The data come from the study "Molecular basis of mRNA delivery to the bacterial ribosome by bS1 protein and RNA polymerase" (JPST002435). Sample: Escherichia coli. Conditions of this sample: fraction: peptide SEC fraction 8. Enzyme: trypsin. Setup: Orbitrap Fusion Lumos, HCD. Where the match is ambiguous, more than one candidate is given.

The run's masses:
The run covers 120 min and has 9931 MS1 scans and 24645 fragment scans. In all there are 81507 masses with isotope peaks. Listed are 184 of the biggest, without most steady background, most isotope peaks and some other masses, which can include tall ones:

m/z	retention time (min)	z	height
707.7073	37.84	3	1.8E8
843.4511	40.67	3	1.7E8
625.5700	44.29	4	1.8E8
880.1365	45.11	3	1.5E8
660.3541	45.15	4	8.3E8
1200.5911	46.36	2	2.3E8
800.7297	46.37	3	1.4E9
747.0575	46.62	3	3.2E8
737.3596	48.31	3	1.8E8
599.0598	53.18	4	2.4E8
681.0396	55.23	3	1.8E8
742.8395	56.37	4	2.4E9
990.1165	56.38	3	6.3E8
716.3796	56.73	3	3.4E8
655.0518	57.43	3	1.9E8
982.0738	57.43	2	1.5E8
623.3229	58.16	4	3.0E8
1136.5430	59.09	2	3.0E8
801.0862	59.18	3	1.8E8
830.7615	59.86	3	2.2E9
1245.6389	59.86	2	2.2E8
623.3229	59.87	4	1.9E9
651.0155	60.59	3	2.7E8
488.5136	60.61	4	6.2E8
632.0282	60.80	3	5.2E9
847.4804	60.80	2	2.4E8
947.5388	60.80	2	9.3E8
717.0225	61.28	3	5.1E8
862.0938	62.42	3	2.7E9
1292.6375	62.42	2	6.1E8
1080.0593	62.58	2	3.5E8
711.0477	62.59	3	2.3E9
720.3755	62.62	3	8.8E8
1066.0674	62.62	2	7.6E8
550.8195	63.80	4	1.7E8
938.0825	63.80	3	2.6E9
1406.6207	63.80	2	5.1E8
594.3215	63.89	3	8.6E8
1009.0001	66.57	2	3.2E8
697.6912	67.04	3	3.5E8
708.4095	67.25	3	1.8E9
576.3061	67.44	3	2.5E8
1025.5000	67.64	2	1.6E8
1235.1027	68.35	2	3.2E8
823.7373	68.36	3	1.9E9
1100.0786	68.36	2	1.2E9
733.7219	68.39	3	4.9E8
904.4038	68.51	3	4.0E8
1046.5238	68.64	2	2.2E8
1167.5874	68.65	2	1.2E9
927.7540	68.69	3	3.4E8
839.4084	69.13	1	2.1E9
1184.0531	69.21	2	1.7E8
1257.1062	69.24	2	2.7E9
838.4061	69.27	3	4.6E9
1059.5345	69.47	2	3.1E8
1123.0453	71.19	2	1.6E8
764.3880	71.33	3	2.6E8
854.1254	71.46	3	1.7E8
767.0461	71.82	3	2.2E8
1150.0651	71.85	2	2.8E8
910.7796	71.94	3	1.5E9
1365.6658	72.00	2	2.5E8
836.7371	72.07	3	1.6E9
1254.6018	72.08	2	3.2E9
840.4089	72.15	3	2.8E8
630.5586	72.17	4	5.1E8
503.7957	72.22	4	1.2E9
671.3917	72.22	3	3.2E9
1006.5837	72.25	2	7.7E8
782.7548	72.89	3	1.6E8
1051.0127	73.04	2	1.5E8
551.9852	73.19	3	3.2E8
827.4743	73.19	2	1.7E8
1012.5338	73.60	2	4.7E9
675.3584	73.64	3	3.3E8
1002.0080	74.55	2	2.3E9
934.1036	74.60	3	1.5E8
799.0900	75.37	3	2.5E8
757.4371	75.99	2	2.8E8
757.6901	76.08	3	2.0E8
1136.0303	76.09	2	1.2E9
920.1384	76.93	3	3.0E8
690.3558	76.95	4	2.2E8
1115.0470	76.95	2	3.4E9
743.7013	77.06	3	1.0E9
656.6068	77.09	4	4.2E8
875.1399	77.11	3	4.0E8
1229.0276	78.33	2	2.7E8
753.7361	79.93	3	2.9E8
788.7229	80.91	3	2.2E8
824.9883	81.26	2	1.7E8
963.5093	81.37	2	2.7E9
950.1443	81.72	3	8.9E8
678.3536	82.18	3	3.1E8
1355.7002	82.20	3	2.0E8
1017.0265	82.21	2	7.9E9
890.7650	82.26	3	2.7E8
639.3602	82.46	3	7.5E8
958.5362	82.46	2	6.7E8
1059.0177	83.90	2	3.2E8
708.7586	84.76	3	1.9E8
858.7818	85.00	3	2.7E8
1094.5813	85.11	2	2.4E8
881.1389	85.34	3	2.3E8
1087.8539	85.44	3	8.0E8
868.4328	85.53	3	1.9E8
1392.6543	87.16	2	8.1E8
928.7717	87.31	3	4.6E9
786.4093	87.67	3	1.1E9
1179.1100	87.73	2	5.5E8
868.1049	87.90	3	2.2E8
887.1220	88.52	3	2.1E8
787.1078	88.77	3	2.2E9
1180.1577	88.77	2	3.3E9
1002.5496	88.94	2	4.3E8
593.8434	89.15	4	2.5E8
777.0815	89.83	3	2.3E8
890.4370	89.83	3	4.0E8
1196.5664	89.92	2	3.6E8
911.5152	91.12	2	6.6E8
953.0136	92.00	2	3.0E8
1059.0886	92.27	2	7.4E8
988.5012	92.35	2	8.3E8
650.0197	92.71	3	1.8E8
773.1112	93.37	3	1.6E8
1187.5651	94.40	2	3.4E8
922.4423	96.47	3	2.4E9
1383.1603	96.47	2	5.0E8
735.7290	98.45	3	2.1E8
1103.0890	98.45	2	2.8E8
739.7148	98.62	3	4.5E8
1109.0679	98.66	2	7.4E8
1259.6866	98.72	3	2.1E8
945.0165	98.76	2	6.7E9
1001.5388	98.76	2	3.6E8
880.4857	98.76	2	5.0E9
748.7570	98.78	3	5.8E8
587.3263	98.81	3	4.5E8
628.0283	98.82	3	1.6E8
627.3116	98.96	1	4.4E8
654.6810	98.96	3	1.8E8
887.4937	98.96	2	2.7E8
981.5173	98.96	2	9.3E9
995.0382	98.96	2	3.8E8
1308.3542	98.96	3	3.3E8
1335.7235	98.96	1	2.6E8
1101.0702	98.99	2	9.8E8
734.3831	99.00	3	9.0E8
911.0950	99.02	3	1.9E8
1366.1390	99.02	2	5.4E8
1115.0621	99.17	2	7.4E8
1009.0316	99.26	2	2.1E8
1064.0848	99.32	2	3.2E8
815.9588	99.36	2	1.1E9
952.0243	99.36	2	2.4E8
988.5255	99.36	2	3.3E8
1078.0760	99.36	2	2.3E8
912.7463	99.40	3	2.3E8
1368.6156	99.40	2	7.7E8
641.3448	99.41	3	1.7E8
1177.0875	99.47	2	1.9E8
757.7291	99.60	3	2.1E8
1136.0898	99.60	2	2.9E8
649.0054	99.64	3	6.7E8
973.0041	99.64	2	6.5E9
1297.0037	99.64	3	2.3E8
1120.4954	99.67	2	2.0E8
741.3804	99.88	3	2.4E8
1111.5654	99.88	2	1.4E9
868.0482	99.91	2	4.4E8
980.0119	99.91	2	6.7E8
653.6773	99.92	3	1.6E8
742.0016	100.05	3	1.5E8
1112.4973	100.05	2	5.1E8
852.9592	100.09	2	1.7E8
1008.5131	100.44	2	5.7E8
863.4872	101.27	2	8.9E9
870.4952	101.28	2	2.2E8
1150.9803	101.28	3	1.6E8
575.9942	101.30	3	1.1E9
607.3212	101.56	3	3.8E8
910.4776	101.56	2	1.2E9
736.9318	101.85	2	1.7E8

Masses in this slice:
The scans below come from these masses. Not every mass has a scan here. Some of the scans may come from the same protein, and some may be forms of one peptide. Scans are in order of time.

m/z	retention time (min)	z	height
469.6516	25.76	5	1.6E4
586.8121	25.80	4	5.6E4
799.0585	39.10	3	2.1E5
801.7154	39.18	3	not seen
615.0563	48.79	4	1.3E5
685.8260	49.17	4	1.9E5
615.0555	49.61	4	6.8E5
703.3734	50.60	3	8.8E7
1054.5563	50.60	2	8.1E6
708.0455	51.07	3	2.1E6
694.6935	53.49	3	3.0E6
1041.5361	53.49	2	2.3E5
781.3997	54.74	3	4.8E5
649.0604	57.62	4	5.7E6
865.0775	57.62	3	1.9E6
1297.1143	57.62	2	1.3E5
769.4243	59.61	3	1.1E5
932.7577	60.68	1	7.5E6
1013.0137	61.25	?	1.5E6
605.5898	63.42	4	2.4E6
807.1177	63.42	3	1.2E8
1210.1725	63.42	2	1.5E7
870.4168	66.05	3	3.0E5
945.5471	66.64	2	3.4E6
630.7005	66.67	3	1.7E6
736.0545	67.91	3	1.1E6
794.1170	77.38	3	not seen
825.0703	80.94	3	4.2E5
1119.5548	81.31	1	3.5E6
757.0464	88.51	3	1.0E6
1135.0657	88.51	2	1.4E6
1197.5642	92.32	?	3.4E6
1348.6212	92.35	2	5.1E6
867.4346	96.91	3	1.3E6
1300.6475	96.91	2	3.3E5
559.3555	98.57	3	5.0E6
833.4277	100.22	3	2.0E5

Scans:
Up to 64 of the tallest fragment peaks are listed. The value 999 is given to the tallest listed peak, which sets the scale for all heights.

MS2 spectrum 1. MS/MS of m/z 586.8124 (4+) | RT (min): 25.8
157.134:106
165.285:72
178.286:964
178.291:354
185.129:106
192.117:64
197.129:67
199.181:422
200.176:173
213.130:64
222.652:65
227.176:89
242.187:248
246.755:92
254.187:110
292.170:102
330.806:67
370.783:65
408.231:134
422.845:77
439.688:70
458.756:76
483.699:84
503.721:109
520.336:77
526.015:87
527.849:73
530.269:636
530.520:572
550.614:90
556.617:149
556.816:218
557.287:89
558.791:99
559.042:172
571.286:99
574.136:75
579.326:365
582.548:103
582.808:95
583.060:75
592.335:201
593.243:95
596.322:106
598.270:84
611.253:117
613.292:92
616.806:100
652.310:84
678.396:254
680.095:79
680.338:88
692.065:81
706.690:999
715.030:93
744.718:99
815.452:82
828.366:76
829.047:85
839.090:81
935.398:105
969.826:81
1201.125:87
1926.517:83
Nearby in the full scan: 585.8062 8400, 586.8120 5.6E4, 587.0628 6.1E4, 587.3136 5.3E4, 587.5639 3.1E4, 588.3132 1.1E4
Peptide call: LIHRPGENEDAPVTHVYAVAR
Match probability: 0.90
Other contenders: -
From: Protein RecT (recT, P33228)
Annotation: y5+ = 579.326 | y6+ +V = 678.396 | y7+ +H = 815.452 | y7++ = 408.231 | y8++ +T = 458.756 | y10++ +PV = 556.816 | y11++ +A = 592.335 | y19+++ = 706.690 | y19++++ = 530.269 | b2+ +LI = 227.176 | b4+ +HR = 520.336 | b11++ = 616.806 | a2+ = 199.181 | y19++++ 13C = 530.520

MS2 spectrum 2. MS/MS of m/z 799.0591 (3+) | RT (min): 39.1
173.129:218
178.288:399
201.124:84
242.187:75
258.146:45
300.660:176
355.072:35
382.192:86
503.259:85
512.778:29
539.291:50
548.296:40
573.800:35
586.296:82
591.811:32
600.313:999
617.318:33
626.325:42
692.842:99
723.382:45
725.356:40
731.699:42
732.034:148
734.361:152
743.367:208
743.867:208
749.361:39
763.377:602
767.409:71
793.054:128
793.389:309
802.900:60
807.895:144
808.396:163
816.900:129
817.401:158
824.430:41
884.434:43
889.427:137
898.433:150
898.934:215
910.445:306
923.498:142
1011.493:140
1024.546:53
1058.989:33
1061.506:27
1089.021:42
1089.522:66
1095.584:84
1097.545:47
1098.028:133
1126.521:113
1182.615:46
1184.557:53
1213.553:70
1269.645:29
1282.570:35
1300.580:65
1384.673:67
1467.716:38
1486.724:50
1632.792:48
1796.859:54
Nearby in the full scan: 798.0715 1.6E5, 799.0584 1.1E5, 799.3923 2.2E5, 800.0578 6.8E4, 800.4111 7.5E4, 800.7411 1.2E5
Peptide call: SIGATTHVGVTASSDTFYPGQE[+14.0157]R
Match probability: 0.80
Other contenders: -
From: Uridine phosphorylase (udp, P12758), if the peptide is right
Annotation: y4+ = 503.259 | y5+ +P = 600.313 | y5++ = 300.660 | y6+ +Y = 763.377 | y6++ = 382.192 | y7+ +F = 910.445 | y8+ +T = 1011.493 | y9+ +D = 1126.521 | y10+ +S = 1213.553 | y11+ +S = 1300.580 | y21++ = 1098.028 | b2+ +SI = 201.124 | b3+ +G = 258.146 | b8+ = 767.409 | b9+ +G = 824.430 | b10+ +V = 923.498 | b11+ +T = 1024.546 | b11++ = 512.778 | b12+ +A = 1095.584 | b12++ = 548.296 | b13+ +S = 1182.615 | b13++ = 591.811 | b14+ +S = 1269.645 | b15+ +D = 1384.673 | b15++ = 692.842 | b16++ +T = 743.367 | b17+ +F = 1632.792 | b17++ = 816.900 | b18++ +Y = 898.433 | y11-H2O+ = 1282.570 | y21-H2O++ = 1089.021 | y21-NH3++ = 1089.522 | b12-H2O++ = 539.291 | b14-H2O++ = 626.325 | b16-H2O+ = 1467.716 | b16-H2O++ = 734.361 | b17-H2O++ = 807.895 | b18-H2O++ = 889.427 | a2+ = 173.129 | precursor-H2O+++ = 793.054 | precursor-NH3+++ = 793.389 | b16++ 13C = 743.867 | b17-H2O++ 13C = 808.396 | b17++ 13C = 817.401 | b18++ 13C = 898.934

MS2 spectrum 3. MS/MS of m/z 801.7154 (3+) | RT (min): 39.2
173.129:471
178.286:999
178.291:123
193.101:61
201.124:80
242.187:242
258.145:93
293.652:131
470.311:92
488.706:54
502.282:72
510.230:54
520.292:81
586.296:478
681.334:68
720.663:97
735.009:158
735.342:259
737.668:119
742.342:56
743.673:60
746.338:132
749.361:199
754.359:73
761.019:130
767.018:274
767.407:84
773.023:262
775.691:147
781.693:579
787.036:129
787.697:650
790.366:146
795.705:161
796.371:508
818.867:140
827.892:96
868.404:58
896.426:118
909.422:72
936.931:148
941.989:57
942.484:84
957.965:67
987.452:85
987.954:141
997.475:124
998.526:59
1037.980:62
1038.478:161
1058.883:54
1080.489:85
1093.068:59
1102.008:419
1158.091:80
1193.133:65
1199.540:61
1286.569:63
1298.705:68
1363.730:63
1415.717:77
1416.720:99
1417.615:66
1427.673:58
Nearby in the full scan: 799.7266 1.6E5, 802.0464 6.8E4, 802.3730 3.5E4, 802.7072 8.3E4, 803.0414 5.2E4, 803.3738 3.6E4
Peptide call: none found

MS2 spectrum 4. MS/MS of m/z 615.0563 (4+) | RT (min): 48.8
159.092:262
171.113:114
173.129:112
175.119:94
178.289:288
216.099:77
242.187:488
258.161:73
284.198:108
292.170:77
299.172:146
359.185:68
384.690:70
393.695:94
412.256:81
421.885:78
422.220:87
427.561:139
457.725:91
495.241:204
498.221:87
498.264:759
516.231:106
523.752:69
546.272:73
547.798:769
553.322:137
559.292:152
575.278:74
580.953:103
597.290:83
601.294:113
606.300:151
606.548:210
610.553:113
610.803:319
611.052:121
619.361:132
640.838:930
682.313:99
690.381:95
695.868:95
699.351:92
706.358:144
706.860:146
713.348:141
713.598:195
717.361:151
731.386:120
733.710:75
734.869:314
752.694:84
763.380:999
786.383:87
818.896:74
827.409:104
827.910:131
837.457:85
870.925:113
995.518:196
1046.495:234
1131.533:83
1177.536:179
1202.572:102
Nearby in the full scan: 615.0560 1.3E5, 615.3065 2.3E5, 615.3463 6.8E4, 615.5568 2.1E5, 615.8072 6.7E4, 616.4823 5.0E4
Peptide call: IGQLM[+15.9949]GTSQGGMWVGTFHGLAHR
Match probability: 0.99
Other contenders: -
From: DNA helicase II (uvrD, P03018)
Annotation: y1+ +R = 175.119 | y5+ = 553.322 | y6+ +H = 690.381 | y7+ +F = 837.457 | y9+ +GT = 995.518 | y9++ = 498.264 | y10++ +V = 547.798 | y11++ +W = 640.838 | y11+++ = 427.561 | y12++ +M = 706.358 | y13++ +G = 734.869 | y14++ +G = 763.380 | y15++ +Q = 827.409 | y16++ +S = 870.925 | y16+++ = 580.953 | b2+ +IG = 171.113 | b3+ +Q = 299.172 | b4+ +L = 412.256 | b5+ +M[+15.9949] = 559.292 | b7+ +GT = 717.361 | b11+ = 1046.495 | b12+ +M = 1177.536 | y15-NH3++ = 818.896 | b7-H2O+ = 699.351 | b8-H2O+ = 786.383 | precursor-H2O++++ = 610.553 | precursor-NH3++++ = 610.803 | int(SQ) = 216.099 | imm. W = 159.092 | precursor-NH3++++ 13C = 611.052 | y12++ 13C = 706.860 | y15++ 13C = 827.910

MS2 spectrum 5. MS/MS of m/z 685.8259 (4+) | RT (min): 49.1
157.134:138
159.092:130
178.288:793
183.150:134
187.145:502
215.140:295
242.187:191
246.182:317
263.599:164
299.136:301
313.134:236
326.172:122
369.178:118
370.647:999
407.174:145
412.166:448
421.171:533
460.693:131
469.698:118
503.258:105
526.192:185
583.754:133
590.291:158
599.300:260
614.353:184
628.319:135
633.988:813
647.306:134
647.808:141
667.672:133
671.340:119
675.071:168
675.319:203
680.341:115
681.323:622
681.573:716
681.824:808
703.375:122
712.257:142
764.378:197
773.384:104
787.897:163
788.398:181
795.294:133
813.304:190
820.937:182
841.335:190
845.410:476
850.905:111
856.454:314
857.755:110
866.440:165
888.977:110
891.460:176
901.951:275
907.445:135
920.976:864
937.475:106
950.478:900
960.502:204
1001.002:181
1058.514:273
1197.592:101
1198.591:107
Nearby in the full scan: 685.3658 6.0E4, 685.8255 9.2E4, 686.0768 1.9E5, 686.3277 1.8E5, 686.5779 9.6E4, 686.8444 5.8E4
Peptide call: unidentified

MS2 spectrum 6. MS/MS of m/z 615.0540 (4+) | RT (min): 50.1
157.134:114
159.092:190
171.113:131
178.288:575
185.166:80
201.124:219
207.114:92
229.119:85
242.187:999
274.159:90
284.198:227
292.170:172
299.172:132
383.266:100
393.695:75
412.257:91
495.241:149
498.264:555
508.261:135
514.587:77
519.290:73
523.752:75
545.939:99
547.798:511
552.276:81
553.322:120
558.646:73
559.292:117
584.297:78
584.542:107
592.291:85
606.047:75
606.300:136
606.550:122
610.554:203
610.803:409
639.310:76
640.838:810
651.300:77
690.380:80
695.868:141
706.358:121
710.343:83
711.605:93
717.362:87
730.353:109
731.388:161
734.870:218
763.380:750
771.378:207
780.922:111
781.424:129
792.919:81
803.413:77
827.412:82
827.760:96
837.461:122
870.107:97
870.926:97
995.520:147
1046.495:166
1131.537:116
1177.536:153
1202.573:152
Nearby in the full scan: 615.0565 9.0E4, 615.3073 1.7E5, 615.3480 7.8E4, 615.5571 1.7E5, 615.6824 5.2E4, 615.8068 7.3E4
The same precursor as scan 4. Shared peaks include scan 4's y9++, y10++, y11++, y12++, y13++, y14++, y15++ and y16++.
Peptide call: IGQLM[+15.9949]GTSQGGMWVGTFHGLAHR
Match probability: 0.99
Other contenders: -
From: DNA helicase II (uvrD, P03018)
Annotation: y5+ = 553.322 | y6+ +H = 690.380 | y9+ +GTF = 995.520 | y9++ = 498.264 | y10++ +V = 547.798 | y11++ +W = 640.838 | y12++ +M = 706.358 | y13++ +G = 734.870 | y14++ +G = 763.380 | y15++ +Q = 827.412 | y16++ +S = 870.926 | b2+ +IG = 171.113 | b3+ +Q = 299.172 | b4+ +L = 412.257 | b5+ +M[+15.9949] = 559.292 | b7+ +GT = 717.362 | b11+ = 1046.495 | b12+ +M = 1177.536 | precursor-H2O++++ = 610.554 | precursor-NH3++++ = 610.803 | imm. W = 159.092

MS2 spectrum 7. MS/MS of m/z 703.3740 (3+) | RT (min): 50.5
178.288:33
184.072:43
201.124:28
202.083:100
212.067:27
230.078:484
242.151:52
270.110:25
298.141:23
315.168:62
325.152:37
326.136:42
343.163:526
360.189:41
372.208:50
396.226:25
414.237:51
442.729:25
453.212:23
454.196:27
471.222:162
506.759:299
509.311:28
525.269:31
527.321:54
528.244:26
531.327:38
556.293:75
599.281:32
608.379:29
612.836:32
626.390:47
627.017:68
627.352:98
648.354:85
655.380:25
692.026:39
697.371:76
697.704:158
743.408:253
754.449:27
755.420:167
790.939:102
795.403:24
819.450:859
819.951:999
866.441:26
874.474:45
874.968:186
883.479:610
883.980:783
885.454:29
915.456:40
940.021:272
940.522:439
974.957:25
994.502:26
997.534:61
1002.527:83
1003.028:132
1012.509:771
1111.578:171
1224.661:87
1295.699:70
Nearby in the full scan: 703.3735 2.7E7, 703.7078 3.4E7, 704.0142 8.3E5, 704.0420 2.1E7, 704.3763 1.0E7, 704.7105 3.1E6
Peptide call: NDLQGATLAIVPGDPDRVEK
Match probability: 0.99
Other contenders: -
From: Uridine phosphorylase (udp, P12758)
Annotation: y4+ = 531.327 | y6+ +PD = 743.408 | y6++ = 372.208 | y8+ +GD = 915.456 | y9+ +P = 1012.509 | y9++ = 506.759 | y10+ +V = 1111.578 | y10++ = 556.293 | y11+ +I = 1224.661 | y11++ = 612.836 | y12+ +A = 1295.699 | y12++ = 648.354 | y14++ +TL = 755.420 | y15++ +A = 790.939 | y16++ +G = 819.450 | y17++ +Q = 883.479 | y18++ +L = 940.021 | y18+++ = 627.017 | b2+ +ND = 230.078 | b3+ +L = 343.163 | b4+ +Q = 471.222 | b5+ +G = 528.244 | b6+ +A = 599.281 | b10+ = 997.534 | y9-H2O+ = 994.502 | y17-H2O++ = 874.474 | y17-NH3++ = 874.968 | b2-H2O+ = 212.067 | b3-H2O+ = 325.152 | b3-NH3+ = 326.136 | b4-H2O+ = 453.212 | b4-NH3+ = 454.196 | b8-H2O+ = 795.403 | b9-H2O+ = 866.441 | a2+ = 202.083 | a3+ = 315.168 | precursor-H2O+++ = 697.371 | precursor-NH3+++ = 697.704 | int(LQ) = 242.151 | int(PGD) = 270.110 | y18+++ 13C = 627.352 | y16++ 13C = 819.951 | y17++ 13C = 883.980 | y18++ 13C = 940.522

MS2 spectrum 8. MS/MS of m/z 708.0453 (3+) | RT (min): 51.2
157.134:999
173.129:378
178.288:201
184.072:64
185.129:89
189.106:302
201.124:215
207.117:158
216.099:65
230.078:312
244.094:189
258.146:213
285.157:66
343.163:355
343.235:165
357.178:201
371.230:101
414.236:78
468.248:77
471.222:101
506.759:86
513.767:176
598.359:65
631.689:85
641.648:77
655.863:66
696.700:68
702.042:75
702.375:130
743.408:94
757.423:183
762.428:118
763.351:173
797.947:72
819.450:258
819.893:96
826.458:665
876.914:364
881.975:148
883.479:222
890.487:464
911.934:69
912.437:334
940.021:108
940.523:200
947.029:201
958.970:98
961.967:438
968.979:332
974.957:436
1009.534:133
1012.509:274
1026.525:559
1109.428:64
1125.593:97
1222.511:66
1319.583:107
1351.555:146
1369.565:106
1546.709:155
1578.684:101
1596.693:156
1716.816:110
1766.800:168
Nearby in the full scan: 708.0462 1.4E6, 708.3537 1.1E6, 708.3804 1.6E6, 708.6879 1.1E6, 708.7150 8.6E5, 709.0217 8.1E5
Peptide call: NDLQGATLAIVPGDPDR[+14.0157]VEK
Match probability: 0.15
Other contenders: NDLQGATLAIVPGDPD[+14.0157]RVEK, probability 0.15; NDLQGATLAIVPGD[+14.0157]PDRVEK, probability 0.05
From: Uridine phosphorylase (udp, P12758), if the peptide is right
Annotation, taking the likeliest candidate: y6+ = 757.423 | y9+ +PGD = 1026.525 | y9++ = 513.767 | y10+ +V = 1125.593 | y14++ = 762.428 | y15++ +A = 797.947 | y16++ +G = 826.458 | y17++ +Q = 890.487 | y18++ +L = 947.029 | y18+++ = 631.689 | b2+ +ND = 230.078 | b3+ +L = 343.163 | b4+ +Q = 471.222 | y2-H2O+ = 258.146 | y8-NH3+ = 912.437 | y17-NH3++ = 881.975 | precursor-H2O+++ = 702.042 | precursor-NH3+++ = 702.375 | int(DLQ) = 357.178

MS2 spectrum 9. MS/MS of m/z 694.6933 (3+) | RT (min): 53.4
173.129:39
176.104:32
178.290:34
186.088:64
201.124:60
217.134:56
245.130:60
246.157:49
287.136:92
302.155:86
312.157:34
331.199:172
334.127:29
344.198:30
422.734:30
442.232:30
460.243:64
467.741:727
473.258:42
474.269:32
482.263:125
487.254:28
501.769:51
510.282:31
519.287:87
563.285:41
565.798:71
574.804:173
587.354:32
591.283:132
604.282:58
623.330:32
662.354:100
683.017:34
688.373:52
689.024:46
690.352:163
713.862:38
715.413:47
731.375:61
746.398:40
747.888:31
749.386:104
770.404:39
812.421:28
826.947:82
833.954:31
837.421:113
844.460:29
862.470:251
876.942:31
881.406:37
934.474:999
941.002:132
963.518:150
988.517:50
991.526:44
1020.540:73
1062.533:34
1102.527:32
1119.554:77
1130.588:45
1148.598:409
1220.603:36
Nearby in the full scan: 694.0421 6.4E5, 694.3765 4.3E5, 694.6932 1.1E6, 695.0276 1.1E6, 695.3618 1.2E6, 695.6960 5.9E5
Peptide call: KFTGEVSLTGQPFVMEPSK
Match probability: 0.99
Other contenders: -
From: Elongation factor Ts (tsf, P0A6P3)
Annotation: y3+ +PSK = 331.199 | y4+ +E = 460.243 | y5+ +M = 591.283 | y6+ +V = 690.352 | y7+ +F = 837.421 | y8+ +P = 934.474 | y8++ = 467.741 | y9+ +Q = 1062.533 | y10+ +G = 1119.554 | y11+ +T = 1220.603 | b5+ = 563.285 | b6+ +V = 662.354 | b7+ +S = 749.386 | b8+ +L = 862.470 | b9+ +T = 963.518 | b9++ = 482.263 | b10+ +G = 1020.540 | b11+ +Q = 1148.598 | b11++ = 574.804 | b12++ +P = 623.330 | b14++ +FV = 746.398 | y4-H2O+ = 442.232 | y5-H2O++ = 287.136 | y10-NH3+ = 1102.527 | b7-H2O+ = 731.375 | b8-H2O+ = 844.460 | b8-H2O++ = 422.734 | b9-H2O++ = 473.258 | b10-H2O++ = 501.769 | b11-H2O+ = 1130.588 | b11-H2O++ = 565.798 | precursor-NH3+++ = 689.024 | int(SL-CO) = 173.129 | int(GQ) = 186.088 | int(SL) = 201.124 | int(PF-CO) = 217.134 | int(PF) = 245.130 | int(PFV) = 344.198 | int(PFVME) = 604.282

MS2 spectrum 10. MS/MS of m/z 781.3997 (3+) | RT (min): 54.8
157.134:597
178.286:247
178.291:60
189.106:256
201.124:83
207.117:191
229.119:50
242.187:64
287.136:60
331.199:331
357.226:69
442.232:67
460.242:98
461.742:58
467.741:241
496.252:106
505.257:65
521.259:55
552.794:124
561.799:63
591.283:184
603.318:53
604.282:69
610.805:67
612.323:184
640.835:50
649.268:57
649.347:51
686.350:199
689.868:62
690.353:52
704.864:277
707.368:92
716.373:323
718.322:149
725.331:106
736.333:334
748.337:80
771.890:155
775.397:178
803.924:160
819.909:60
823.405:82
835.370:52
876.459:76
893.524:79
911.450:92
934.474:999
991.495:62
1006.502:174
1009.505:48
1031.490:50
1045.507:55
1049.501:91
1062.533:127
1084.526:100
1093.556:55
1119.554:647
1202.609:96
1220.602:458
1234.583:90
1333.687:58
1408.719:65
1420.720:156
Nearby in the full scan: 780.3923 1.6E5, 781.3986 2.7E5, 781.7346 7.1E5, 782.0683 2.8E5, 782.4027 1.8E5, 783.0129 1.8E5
Peptide call: MKKFTGEVSLTGQPFVMEPSK via the M+1 peak
Match probability: 0.60
Other contenders: MKKFTGEVSLTGQ[+0.9840]PFVMEPSK, probability 0.30
From: Elongation factor Ts (tsf, P0A6P3)
Annotation, taking the likeliest candidate: y3+ +PSK = 331.199 | y4+ +E = 460.242 | y5+ +M = 591.283 | y6+ +V = 690.353 | y8+ +PF = 934.474 | y8++ = 467.741 | y9+ +Q = 1062.533 | y10+ +G = 1119.554 | y11+ +T = 1220.602 | y11++ = 610.805 | y12+ +L = 1333.687 | y13+ +S = 1420.720 | y4-H2O+ = 442.232 | y9-NH3+ = 1045.507 | b9-NH3+ = 991.495 | b9-NH3++ = 496.252 | b10-NH3++ = 552.794 | b11-NH3++ = 603.318 | precursor-NH3+++ = 775.397 | int(SL) = 201.124 | int(EV) = 229.119 | int(TGQ) = 287.136 | int(PFVME) = 604.282

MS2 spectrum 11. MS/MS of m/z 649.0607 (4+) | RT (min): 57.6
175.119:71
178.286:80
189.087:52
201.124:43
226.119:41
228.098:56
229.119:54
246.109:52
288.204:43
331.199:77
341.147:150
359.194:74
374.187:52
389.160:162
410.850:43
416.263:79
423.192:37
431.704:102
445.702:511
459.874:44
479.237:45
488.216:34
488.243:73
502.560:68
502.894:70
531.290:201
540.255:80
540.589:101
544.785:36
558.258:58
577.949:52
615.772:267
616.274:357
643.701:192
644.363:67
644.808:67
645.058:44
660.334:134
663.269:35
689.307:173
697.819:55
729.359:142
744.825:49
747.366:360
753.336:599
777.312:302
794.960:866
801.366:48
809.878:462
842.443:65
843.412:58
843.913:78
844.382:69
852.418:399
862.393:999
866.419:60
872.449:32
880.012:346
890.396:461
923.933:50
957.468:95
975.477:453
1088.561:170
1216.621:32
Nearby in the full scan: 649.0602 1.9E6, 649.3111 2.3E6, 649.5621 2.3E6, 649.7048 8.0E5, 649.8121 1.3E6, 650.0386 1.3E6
Peptide call: AHHMDANLPQDFQILDSEDQLR
Match probability: 0.99
Other contenders: -
From: DNA helicase II (uvrD, P03018)
Annotation: y1+ +R = 175.119 | y2+ +L = 288.204 | y3+ +Q = 416.263 | y4+ +D = 531.290 | y5+ +E = 660.334 | y6+ +S = 747.366 | y6++ = 374.187 | y7+ +D = 862.393 | y7++ = 431.704 | y8+ +L = 975.477 | y8++ = 488.243 | y9+ +I = 1088.561 | y9++ = 544.785 | y10+ +Q = 1216.621 | y14++ = 852.418 | b6+ = 663.269 | b7+ +N = 777.312 | b7++ = 389.160 | b8+ +L = 890.396 | b8++ = 445.702 | b10++ +PQ = 558.258 | b11++ +D = 615.772 | b11+++ = 410.850 | b12++ +F = 689.307 | b12+++ = 459.874 | b13++ +Q = 753.336 | b13+++ = 502.560 | b14++ +I = 809.878 | b14+++ = 540.255 | b15++ +L = 866.419 | b15+++ = 577.949 | b16++ +D = 923.933 | y6-H2O+ = 729.359 | y7-H2O+ = 844.382 | y7-NH3++ = 423.192 | y8-H2O+ = 957.468 | y8-H2O++ = 479.237 | y14-H2O++ = 843.412 | y14-NH3++ = 843.913 | b13-NH3++ = 744.825 | b14-NH3++ = 801.366 | precursor-NH3++++ = 644.808 | int(LD-CO) = 201.124 | int(PQ) = 226.119 | int(LD) = 229.119 | int(PQD) = 341.147 | int(PQDF) = 488.216 | int(PQDFQ) = 616.274 | b13+++ 13C = 502.894 | b14+++ 13C = 540.589 | precursor-NH3++++ 13C = 645.058

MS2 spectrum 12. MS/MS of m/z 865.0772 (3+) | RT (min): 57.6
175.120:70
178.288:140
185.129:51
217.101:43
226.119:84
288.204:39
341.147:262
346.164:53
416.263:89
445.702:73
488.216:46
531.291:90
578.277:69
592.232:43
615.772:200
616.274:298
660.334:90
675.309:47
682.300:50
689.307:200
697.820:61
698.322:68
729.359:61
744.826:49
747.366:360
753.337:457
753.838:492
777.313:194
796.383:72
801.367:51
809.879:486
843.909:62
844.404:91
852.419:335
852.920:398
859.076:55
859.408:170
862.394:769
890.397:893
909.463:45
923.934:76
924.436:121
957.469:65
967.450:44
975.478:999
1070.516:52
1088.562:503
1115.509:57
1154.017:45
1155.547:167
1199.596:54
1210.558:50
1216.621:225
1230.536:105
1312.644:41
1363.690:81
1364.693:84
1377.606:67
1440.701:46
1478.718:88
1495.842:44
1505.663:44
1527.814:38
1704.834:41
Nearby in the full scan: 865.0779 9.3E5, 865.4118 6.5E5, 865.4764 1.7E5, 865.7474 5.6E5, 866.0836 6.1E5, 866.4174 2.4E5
Same neutral mass as scan 11, in a different charge state and at about the same time. The peaks in common include scan 11's y4+, y5+, y6+, y7+, y8+, y9+, y10+ and y14++.
Peptide call: AHHMDANLPQDFQILDSEDQLR
Match probability: 0.99
Other contenders: -
From: DNA helicase II (uvrD, P03018)
Annotation: y1+ +R = 175.120 | y2+ +L = 288.204 | y3+ +Q = 416.263 | y4+ +D = 531.291 | y5+ +E = 660.334 | y6+ +S = 747.366 | y7+ +D = 862.394 | y8+ +L = 975.478 | y9+ +I = 1088.562 | y10+ +Q = 1216.621 | y11+ +F = 1363.690 | y12+ +D = 1478.718 | y14++ +PQ = 852.419 | b3+ +AHH = 346.164 | b5+ +MD = 592.232 | b7+ +AN = 777.313 | b8+ +L = 890.397 | b8++ = 445.702 | b10+ +PQ = 1115.509 | b11+ +D = 1230.536 | b11++ = 615.772 | b12+ +F = 1377.606 | b12++ = 689.307 | b13+ +Q = 1505.663 | b13++ = 753.337 | b14++ +I = 809.879 | b16++ +LD = 923.934 | b17++ +S = 967.450 | y6-H2O+ = 729.359 | y8-H2O+ = 957.469 | y10-NH3+ = 1199.596 | y14-NH3++ = 843.909 | b13-NH3++ = 744.826 | b14-NH3++ = 801.367 | precursor-H2O+++ = 859.076 | precursor-NH3+++ = 859.408 | int(PQ) = 226.119 | int(PQD) = 341.147 | int(PQDF) = 488.216 | int(PQDFQ) = 616.274 | b13++ 13C = 753.838 | y14-NH3++ 13C = 844.404 | y14++ 13C = 852.920 | b16++ 13C = 924.436 | y11+ 13C = 1364.693

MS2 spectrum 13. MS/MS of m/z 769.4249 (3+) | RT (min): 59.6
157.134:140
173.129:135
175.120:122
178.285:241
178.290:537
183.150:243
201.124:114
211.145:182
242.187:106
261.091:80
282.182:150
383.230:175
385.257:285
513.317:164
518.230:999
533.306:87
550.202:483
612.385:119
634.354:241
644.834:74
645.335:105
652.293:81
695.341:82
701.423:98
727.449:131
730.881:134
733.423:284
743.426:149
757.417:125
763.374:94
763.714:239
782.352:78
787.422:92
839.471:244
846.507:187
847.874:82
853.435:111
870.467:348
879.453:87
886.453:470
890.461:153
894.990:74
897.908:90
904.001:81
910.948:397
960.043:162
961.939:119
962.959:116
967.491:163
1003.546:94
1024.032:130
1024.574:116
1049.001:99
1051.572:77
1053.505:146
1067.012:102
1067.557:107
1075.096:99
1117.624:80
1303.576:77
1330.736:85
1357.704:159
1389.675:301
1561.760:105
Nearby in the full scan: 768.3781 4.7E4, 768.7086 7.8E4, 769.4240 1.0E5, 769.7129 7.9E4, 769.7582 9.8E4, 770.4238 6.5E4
Peptide call: GTTGAIQPHINVGDVLVTTASVR
Match probability: 0.90
Other contenders: -
From: Uridine phosphorylase (udp, P12758)
Annotation: y1+ +R = 175.120 | y5+ = 533.306 | y6+ +T = 634.354 | y7+ +V = 733.423 | y8+ +L = 846.507 | y11+ +GDV = 1117.624 | y13+ +NV = 1330.736 | y16++ +PHI = 839.471 | y18++ +IQ = 960.043 | b15++ = 730.881 | b16++ +L = 787.422 | y17-NH3++ = 894.990

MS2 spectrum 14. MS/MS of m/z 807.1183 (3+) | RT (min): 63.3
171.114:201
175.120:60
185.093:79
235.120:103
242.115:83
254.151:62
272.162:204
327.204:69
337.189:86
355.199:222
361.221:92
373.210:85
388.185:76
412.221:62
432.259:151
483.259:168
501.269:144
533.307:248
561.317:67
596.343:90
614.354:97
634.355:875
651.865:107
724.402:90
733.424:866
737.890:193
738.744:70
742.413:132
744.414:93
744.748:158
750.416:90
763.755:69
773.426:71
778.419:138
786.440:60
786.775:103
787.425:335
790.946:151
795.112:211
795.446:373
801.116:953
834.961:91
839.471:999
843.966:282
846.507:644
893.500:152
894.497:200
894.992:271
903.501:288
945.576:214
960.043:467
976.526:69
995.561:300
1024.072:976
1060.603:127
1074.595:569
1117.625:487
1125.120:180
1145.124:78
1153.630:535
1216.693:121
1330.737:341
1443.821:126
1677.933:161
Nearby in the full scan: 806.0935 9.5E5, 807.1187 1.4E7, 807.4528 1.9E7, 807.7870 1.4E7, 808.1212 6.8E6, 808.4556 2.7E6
Relative to scan 13, the neutral mass is about 113.08 Da heavier. Shared peaks include scan 13's y1+, y5+, y6+, y7+, y8+, y11+, y13+ and y18++. Shifted by that mass, divided by the ion's charge: that scan's b15++ to 787.425 (b16++ here), b16++ to 843.966 (b17++ here).
Peptide call: IGTTGAIQPHINVGDVLVTTASVR
Match probability: 0.99
Other contenders: -
From: Uridine phosphorylase (udp, P12758)
Annotation: y1+ +R = 175.120 | y3+ +SV = 361.221 | y4+ +A = 432.259 | y5+ +T = 533.307 | y6+ +T = 634.355 | y7+ +V = 733.424 | y8+ +L = 846.507 | y9+ +V = 945.576 | y10+ +D = 1060.603 | y11+ +G = 1117.625 | y12+ +V = 1216.693 | y13+ +N = 1330.737 | y14+ +I = 1443.821 | y15++ +H = 790.946 | y16+ +P = 1677.933 | y17++ +Q = 903.501 | y18++ +I = 960.043 | y19++ +A = 995.561 | y20++ +G = 1024.072 | y21++ +T = 1074.595 | y22++ +T = 1125.120 | y22+++ = 750.416 | y23++ +G = 1153.630 | b2+ +IG = 171.114 | b3+ +T = 272.162 | b4+ +T = 373.210 | b6+ +GA = 501.269 | b7+ +I = 614.354 | b8+ +Q = 742.413 | b9+ +P = 839.471 | b10+ +H = 976.526 | b13++ +INV = 651.865 | b15++ +GD = 737.890 | b16++ +V = 787.425 | b17++ +L = 843.966 | b18++ +V = 893.500 | y17-H2O++ = 894.497 | y17-NH3++ = 894.992 | y23-NH3++ = 1145.124 | b3-H2O+ = 254.151 | b4-H2O+ = 355.199 | b5-H2O+ = 412.221 | b6-H2O+ = 483.259 | b7-H2O+ = 596.343 | b8-H2O+ = 724.402 | b16-H2O++ = 778.419 | b17-H2O++ = 834.961 | precursor-H2O+++ = 801.116 | int(PH) = 235.120 | int(INV) = 327.204 | int(PHINV) = 561.317

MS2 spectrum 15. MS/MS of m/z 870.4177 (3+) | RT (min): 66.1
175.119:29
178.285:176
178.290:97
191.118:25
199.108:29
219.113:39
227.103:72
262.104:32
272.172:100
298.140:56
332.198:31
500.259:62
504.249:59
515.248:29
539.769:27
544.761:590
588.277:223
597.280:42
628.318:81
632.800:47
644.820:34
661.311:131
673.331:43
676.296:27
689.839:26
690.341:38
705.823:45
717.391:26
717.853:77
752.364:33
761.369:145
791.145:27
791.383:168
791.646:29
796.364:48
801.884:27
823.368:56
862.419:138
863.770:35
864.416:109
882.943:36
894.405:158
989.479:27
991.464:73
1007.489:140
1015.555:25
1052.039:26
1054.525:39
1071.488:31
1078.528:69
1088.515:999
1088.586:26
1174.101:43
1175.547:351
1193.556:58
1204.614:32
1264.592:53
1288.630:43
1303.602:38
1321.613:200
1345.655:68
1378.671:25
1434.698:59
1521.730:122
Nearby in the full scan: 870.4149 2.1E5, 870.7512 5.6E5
Peptide call: AFLSM[+15.9949]EQAIADAGLSPEAYQNNPR
Match probability: 0.99
Other contenders: -
From: 3-oxoacyl-[acyl-carrier-protein] synthase 1 (fabB, P0A953)
Annotation: y1+ +R = 175.119 | y2+ +P = 272.172 | y4+ +NN = 500.259 | y5+ +Q = 628.318 | y6+ +Y = 791.383 | y7+ +A = 862.419 | y8+ +E = 991.464 | y9+ +P = 1088.515 | y9++ = 544.761 | y10+ +S = 1175.547 | y10++ = 588.277 | y11+ +L = 1288.630 | y11++ = 644.820 | y12+ +G = 1345.655 | y12++ = 673.331 | y15++ +ADA = 801.884 | b2+ +AF = 219.113 | b3+ +L = 332.198 | b7+ = 823.368 | b8+ +A = 894.405 | b9+ +I = 1007.489 | b10+ +A = 1078.528 | b11+ +D = 1193.556 | b12+ +A = 1264.592 | b13+ +G = 1321.613 | b14+ +L = 1434.698 | b15+ +S = 1521.730 | y9-NH3+ = 1071.488 | b9-H2O+ = 989.479 | b13-H2O+ = 1303.602 | a2+ = 191.118 | precursor-H2O+++ = 864.416 | int(PE-CO) = 199.108 | int(PE) = 227.103 | int(PEA) = 298.140

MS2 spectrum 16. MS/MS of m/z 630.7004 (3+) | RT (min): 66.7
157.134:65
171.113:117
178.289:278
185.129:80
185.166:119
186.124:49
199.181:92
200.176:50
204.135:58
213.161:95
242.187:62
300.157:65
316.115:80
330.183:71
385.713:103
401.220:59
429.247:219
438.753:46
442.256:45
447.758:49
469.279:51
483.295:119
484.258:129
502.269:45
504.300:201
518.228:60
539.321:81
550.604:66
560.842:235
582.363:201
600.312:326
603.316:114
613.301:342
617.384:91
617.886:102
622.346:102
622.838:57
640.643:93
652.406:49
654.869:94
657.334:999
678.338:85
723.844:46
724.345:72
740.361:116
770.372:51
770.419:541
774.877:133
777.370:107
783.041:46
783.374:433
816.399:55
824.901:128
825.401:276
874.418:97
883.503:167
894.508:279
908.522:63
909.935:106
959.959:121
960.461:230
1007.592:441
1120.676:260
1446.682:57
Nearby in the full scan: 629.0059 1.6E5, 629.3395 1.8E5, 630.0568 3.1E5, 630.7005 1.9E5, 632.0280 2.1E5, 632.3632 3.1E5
Peptide call: VLGGGVVPGSAILIGGNPGAGK
Match probability: 0.90
Other contenders: -
From: DNA repair protein RadA (radA, P24554)
Annotation: y2+ +GK = 204.135 | y5+ +PGA = 429.247 | y7+ +GN = 600.312 | y8+ +G = 657.334 | y9+ +I = 770.419 | y9++ = 385.713 | y10+ +L = 883.503 | y10++ = 442.256 | y15++ = 654.869 | b2+ +VL = 213.161 | b6+ = 483.295 | b7+ +V = 582.363 | b11+ = 894.508 | b12+ +I = 1007.592 | b13+ +L = 1120.676 | y2-H2O+ = 186.124 | a2+ = 185.166 | a3+ = 242.187 | int(AI-CO) = 157.134 | int(LG) = 171.113 | int(AI) = 185.129 | int(PGSAIL) = 539.321

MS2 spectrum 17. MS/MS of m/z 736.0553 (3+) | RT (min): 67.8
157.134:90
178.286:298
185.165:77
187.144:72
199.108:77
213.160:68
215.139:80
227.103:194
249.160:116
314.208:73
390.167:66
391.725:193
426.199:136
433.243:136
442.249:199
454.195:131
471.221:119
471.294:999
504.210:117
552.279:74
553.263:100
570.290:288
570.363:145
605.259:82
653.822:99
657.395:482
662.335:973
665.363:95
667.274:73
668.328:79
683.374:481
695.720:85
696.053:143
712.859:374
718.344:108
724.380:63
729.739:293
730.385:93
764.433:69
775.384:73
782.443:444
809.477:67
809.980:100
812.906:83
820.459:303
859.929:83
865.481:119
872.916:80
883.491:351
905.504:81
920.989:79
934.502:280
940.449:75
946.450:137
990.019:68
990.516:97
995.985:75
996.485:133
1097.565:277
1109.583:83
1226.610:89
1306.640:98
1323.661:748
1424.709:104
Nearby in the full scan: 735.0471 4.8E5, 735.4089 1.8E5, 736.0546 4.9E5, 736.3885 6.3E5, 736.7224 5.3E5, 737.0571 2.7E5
Peptide call: QADGVVIVTPEYNYSVPGGLK
Match probability: 0.99
Other contenders: -
From: Quinone reductase (chrR, P0AGE7)
Annotation: y5+ = 471.294 | y6+ +V = 570.363 | y7+ +S = 657.395 | y8+ +Y = 820.459 | y9+ +N = 934.502 | y10+ +Y = 1097.565 | y11+ +E = 1226.610 | y12+ +P = 1323.661 | y12++ = 662.335 | y13+ +T = 1424.709 | y13++ = 712.859 | b5+ = 471.221 | b6+ +V = 570.290 | b7+ +I = 683.374 | b8+ +V = 782.443 | b9+ +T = 883.491 | b11+ +PE = 1109.583 | y12-NH3+ = 1306.640 | y12-NH3++ = 653.822 | b5-NH3+ = 454.195 | b6-H2O+ = 552.279 | b6-NH3+ = 553.263 | b7-H2O+ = 665.363 | b8-H2O+ = 764.433 | b9-H2O+ = 865.481 | precursor-NH3+++ = 730.385 | int(VI-CO) = 185.165 | int(TP) = 199.108 | int(VI) = 213.160 | int(PE) = 227.103 | int(IVT) = 314.208 | int(PEY) = 390.167 | int(PEYN) = 504.210 | int(PEYNY) = 667.274

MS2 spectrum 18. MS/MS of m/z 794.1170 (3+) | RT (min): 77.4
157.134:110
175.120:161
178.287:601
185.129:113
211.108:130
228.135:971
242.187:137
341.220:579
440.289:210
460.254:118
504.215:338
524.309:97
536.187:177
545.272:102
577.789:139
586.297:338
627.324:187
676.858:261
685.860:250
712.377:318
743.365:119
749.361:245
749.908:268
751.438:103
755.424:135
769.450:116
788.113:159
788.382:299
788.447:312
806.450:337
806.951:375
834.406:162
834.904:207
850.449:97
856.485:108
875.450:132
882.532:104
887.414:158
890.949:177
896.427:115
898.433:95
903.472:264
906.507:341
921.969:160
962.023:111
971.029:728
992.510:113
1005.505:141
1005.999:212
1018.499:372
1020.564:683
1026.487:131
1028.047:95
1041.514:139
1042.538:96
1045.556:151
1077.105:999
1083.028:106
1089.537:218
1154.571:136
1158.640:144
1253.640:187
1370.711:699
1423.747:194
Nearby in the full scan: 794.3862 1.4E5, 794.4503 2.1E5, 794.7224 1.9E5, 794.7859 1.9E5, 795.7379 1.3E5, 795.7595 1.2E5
Peptide call: VQLVETVIKPALAN[+0.9840]GTWVIGDR
Match probability: 0.99
Other contenders: -
From: Thymidylate kinase (tmk, Q8X8H6)
Annotation: y1+ +R = 175.120 | y4+ +IGD = 460.254 | y8+ = 903.472 | y9+ +N[+0.9840] = 1018.499 | y10+ +A = 1089.537 | y10++ = 545.272 | y13+ +PAL = 1370.711 | y13++ = 685.860 | y14++ +K = 749.908 | y15++ +I = 806.450 | y17++ +TV = 906.507 | y18++ +E = 971.029 | y19++ +V = 1020.564 | y20++ +L = 1077.105 | b2+ +VQ = 228.135 | b3+ +L = 341.220 | b4+ +V = 440.289 | b7+ +ETV = 769.450 | b8+ +I = 882.532 | y13-H2O++ = 676.858 | y18-H2O++ = 962.023 | b2-NH3+ = 211.108 | b7-H2O+ = 751.438 | precursor-H2O+++ = 788.113 | precursor-NH3+++ = 788.447 | int(AL-CO) = 157.134 | int(AL) = 185.129 | int(IK) = 242.187 | y15++ 13C = 806.951

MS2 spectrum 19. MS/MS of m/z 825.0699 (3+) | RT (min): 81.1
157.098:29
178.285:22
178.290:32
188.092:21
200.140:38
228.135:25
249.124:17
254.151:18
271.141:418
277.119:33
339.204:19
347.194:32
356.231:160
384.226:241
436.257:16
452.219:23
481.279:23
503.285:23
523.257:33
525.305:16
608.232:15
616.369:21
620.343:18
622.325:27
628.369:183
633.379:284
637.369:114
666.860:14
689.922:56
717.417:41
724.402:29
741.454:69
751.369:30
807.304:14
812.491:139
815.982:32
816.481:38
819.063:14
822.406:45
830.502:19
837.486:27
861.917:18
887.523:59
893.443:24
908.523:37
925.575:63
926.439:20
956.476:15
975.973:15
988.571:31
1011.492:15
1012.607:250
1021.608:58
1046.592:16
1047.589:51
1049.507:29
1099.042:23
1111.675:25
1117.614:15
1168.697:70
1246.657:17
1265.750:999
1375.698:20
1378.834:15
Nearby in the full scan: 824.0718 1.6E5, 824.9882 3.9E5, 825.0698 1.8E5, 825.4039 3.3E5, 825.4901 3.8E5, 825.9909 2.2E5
Peptide call: FEVGEGIEKVETDFAAEVAAM[+15.9949]SK
Match probability: 0.90
Other contenders: -
From: Elongation factor Ts (tsf, P0A6P3)
Annotation: y4+ = 452.219 | y5+ +A = 523.257 | y6+ +V = 622.325 | y7+ +E = 751.369 | y8+ +A = 822.406 | y9+ +A = 893.443 | y18++ = 956.476 | y20++ +GE = 1049.507 | y21++ +V = 1099.042 | b2+ +FE = 277.119 | b16++ = 861.917 | b17++ +E = 926.439 | b18++ +V = 975.973 | b19++ +A = 1011.492 | a2+ = 249.124 | precursor-H2O+++ = 819.063

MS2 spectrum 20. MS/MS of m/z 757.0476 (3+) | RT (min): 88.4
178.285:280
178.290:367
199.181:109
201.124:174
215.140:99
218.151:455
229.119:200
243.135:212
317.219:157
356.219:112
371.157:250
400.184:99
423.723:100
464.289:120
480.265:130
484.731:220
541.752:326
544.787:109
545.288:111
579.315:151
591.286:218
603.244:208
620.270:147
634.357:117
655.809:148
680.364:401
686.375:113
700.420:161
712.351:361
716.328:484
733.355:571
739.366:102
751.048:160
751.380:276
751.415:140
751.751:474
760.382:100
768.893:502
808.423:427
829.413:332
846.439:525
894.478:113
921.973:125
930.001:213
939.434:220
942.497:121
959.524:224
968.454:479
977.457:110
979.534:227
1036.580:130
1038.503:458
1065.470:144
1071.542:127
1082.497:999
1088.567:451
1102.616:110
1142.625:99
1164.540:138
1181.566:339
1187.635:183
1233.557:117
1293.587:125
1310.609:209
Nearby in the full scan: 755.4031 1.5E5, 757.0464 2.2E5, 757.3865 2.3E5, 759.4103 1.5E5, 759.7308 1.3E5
Peptide call: IDGNYGIILEVNC[+57.0215]QTDFVAK
Match probability: 0.99
Other contenders: -
From: Elongation factor Ts (tsf, P0A6P3)
Annotation: y2+ +AK = 218.151 | y3+ +V = 317.219 | y4+ +F = 464.289 | y5+ +D = 579.315 | y6+ +T = 680.364 | y7+ +Q = 808.423 | y8+ +C[+57.0215] = 968.454 | y8++ = 484.731 | y9+ +N = 1082.497 | y9++ = 541.752 | y10+ +V = 1181.566 | y10++ = 591.286 | y11+ +E = 1310.609 | y11++ = 655.809 | y12++ +L = 712.351 | y13++ +I = 768.893 | b2+ +ID = 229.119 | b4+ +GN = 400.184 | b6+ +YG = 620.270 | b7+ +I = 733.355 | b8+ +I = 846.439 | b9+ +L = 959.524 | b10+ +E = 1088.567 | b11+ +V = 1187.635 | y9-NH3+ = 1065.470 | y10-NH3+ = 1164.540 | y11-NH3+ = 1293.587 | y13-NH3++ = 760.382 | b6-NH3+ = 603.244 | b7-NH3+ = 716.328 | b8-NH3+ = 829.413 | b9-NH3+ = 942.497 | b10-NH3+ = 1071.542 | a2+ = 201.124 | precursor-H2O+++ = 751.048 | int(LE-CO) = 215.140 | int(LE) = 243.135 | int(ILE) = 356.219 | precursor-H2O+++ 13C = 751.380

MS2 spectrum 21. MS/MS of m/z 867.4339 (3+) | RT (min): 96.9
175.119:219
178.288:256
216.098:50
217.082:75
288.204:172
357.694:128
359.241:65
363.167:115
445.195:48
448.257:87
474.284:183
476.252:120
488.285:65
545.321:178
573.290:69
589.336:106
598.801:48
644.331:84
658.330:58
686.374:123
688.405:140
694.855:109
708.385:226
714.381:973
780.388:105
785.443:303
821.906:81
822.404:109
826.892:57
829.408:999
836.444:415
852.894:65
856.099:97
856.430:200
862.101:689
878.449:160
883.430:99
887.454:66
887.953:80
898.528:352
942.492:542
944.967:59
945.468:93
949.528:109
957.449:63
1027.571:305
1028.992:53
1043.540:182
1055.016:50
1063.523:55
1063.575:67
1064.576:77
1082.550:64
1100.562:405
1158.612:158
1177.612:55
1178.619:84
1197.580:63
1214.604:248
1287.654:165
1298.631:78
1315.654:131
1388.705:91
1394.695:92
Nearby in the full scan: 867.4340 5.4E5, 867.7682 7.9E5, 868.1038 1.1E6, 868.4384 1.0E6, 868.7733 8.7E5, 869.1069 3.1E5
Peptide call: FTNILVDEFQDTNNIQYAWIR
Match probability: 0.99
Other contenders: -
From: DNA helicase II (uvrD, P03018)
Annotation: y1+ +R = 175.119 | y2+ +I = 288.204 | y3+ +W = 474.284 | y4+ +A = 545.321 | y5+ +Y = 708.385 | y6+ +Q = 836.444 | y7+ +I = 949.528 | y8+ +N = 1063.575 | y9+ +N = 1177.612 | b3+ +FTN = 363.167 | b4+ +I = 476.252 | b5+ +L = 589.336 | b6+ +V = 688.405 | a4+ = 448.257 | y8+ 13C = 1064.576
Likely co-fragmented peptide: TDLDKLVIEMETNGTIDPEEAIR [z=3] - b2+ = 217.082 | y3+ = 359.241 | b4+ = 445.195 | y4+ = 488.285 | b5+ = 573.290 | b6+ = 686.374 | y6+ = 714.381 | b7+ = 785.443 | y7+ = 829.408 | b8+ = 898.528 | y8+ = 942.492 | b9+ = 1027.571 | y9+ = 1043.540 | y10+ = 1100.562 | b10+ = 1158.612 | y11+ = 1214.604 | b11+ = 1287.654 | y12+ = 1315.654 | b12+ = 1388.705

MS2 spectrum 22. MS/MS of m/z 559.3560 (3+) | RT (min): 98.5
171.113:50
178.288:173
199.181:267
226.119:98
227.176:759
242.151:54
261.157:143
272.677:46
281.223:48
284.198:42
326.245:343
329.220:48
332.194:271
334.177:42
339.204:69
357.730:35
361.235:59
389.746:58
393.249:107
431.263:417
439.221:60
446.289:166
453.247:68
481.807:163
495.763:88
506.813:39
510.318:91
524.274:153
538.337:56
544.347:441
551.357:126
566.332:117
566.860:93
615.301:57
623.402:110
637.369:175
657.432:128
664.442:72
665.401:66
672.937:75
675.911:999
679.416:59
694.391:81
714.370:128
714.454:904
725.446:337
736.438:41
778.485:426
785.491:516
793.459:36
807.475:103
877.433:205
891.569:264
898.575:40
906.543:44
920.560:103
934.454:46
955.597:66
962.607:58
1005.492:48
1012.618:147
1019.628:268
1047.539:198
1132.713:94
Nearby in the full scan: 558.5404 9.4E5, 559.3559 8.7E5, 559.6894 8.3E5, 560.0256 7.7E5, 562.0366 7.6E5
Peptide call: LLVPGALGGLAGLLVANK
Match probability: 0.99
Other contenders: -
From: Inner membrane protein YebE (yebE, P33218)
Annotation: y2+ +NK = 261.157 | y3+ +A = 332.194 | y4+ +V = 431.263 | y5+ +L = 544.347 | y5++ = 272.677 | y6+ +L = 657.432 | y6++ = 329.220 | y7+ +G = 714.454 | y7++ = 357.730 | y8+ +A = 785.491 | y8++ = 393.249 | y9+ +L = 898.575 | y10+ +G = 955.597 | y11+ +G = 1012.618 | y11++ = 506.813 | y15++ = 675.911 | y16++ +V = 725.446 | b2+ +LL = 227.176 | b3+ +V = 326.245 | b6+ +PGA = 551.357 | b7+ +L = 664.442 | b9+ +GG = 778.485 | b10+ +L = 891.569 | b11+ +A = 962.607 | b12+ +G = 1019.628 | b13+ +L = 1132.713 | a2+ = 199.181 | int(LG) = 171.113 | int(PGA) = 226.119 | int(GAL) = 242.151 | int(GLL) = 284.198 | int(PGAL) = 339.204 | int(PGALGG) = 453.247

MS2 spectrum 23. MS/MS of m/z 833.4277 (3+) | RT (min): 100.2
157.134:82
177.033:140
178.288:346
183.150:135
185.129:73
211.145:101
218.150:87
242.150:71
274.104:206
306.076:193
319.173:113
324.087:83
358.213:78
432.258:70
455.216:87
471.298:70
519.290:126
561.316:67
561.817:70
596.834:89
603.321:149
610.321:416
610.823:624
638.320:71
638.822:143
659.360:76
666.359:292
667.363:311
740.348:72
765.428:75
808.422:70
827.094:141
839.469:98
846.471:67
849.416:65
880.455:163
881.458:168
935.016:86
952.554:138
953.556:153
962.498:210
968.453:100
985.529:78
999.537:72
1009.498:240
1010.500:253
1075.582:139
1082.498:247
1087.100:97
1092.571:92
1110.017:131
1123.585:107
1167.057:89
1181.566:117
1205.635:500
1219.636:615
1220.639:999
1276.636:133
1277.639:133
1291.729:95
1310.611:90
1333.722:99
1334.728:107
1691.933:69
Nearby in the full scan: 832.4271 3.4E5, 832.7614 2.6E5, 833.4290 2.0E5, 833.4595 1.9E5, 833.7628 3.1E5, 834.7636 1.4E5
Relative to scan 20, the neutral mass is about 229.14 Da heavier. Recurring here: scan 20's y2+, y7+, y8+, y9+, y10+ and y11+. Moved by the same mass: scan 20's b6+ to 849.416 (b8+ here), b7+ to 962.498 (b9+ here), b8+ to 1075.582 (b10+ here).
Peptide call: TKIDGNYGIILEVNC[+57.0215]QTDFVAK
Match probability: 0.90
Other contenders: -
From: Elongation factor Ts (tsf, P0A6P3)
Annotation: y2+ +AK = 218.150 | y7+ = 808.422 | y8+ +C[+57.0215] = 968.453 | y9+ +N = 1082.498 | y10+ +V = 1181.566 | y11+ +E = 1310.611 | b8+ = 849.416 | b9+ +I = 962.498 | b10+ +I = 1075.582 | b12++ +LE = 659.360

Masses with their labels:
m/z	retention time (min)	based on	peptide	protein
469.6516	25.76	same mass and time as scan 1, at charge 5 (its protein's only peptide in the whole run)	LIHRPGENEDAPVTHVYAVAR	recT (rests on one peptide)
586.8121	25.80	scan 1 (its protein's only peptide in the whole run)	LIHRPGENEDAPVTHVYAVAR	recT (rests on one peptide)
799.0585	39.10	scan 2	SIGATTHVGVTASSDTFYPGQE[+14.0157]R (uncertain)	udp, if the peptide is right
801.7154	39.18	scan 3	unknown	-
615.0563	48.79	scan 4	IGQLM[+15.9949]GTSQGGMWVGTFHGLAHR	uvrD
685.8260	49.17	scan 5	unknown	-
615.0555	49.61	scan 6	IGQLM[+15.9949]GTSQGGMWVGTFHGLAHR	uvrD
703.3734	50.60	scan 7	NDLQGATLAIVPGDPDRVEK	udp
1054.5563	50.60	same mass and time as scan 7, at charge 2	NDLQGATLAIVPGDPDRVEK	udp
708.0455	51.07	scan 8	NDLQGATLAIVPGDPDR[+14.0157]VEK (only a guess)	udp, if the peptide is right
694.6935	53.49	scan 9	KFTGEVSLTGQPFVMEPSK	tsf
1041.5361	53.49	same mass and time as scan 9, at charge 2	KFTGEVSLTGQPFVMEPSK	tsf
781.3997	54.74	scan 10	MKKFTGEVSLTGQPFVMEPSK via the M+1 peak (uncertain)	tsf
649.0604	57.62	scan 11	AHHMDANLPQDFQILDSEDQLR	uvrD
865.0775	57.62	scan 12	AHHMDANLPQDFQILDSEDQLR	uvrD
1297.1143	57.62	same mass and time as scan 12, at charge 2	AHHMDANLPQDFQILDSEDQLR	uvrD
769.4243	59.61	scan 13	GTTGAIQPHINVGDVLVTTASVR	udp
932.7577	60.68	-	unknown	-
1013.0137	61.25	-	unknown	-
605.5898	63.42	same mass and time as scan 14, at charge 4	IGTTGAIQPHINVGDVLVTTASVR	udp
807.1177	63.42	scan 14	IGTTGAIQPHINVGDVLVTTASVR	udp
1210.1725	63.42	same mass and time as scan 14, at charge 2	IGTTGAIQPHINVGDVLVTTASVR	udp
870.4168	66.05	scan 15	AFLSM[+15.9949]EQAIADAGLSPEAYQNNPR	fabB
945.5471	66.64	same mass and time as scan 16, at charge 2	VLGGGVVPGSAILIGGNPGAGK	radA
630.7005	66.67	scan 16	VLGGGVVPGSAILIGGNPGAGK	radA
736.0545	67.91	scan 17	QADGVVIVTPEYNYSVPGGLK	chrR
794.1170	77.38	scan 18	VQLVETVIKPALAN[+0.9840]GTWVIGDR	tmk
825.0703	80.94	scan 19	FEVGEGIEKVETDFAAEVAAM[+15.9949]SK	tsf
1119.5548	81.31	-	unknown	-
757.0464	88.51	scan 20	IDGNYGIILEVNC[+57.0215]QTDFVAK	tsf
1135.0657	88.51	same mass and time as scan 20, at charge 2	IDGNYGIILEVNC[+57.0215]QTDFVAK	tsf
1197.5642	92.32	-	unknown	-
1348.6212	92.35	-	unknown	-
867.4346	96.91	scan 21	FTNILVDEFQDTNNIQYAWIR	uvrD
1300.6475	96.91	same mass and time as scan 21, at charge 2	FTNILVDEFQDTNNIQYAWIR	uvrD
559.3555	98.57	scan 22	LLVPGALGGLAGLLVANK	yebE
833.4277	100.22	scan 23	TKIDGNYGIILEVNC[+57.0215]QTDFVAK	tsf

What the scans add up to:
- Scans 4, 6, 11, 12 and 21: 3 peptides of DNA helicase II (uvrD, P03018). These scans cover residues 74-96, 100-121 and 214-234 of its 720 residues.
- Scans 7, 13 and 14: 3 peptides of Uridine phosphorylase (udp, P12758). These scans cover residues 14-33 and 92-115 of its 253 residues. Scans 2 and 8 may belong here too.
- Scans 9, 10, 19, 20 and 23: 5 peptides of Elongation factor Ts (tsf, P0A6P3). These scans cover residues 64-85, 220-240 and 259-281 of its 283 residues.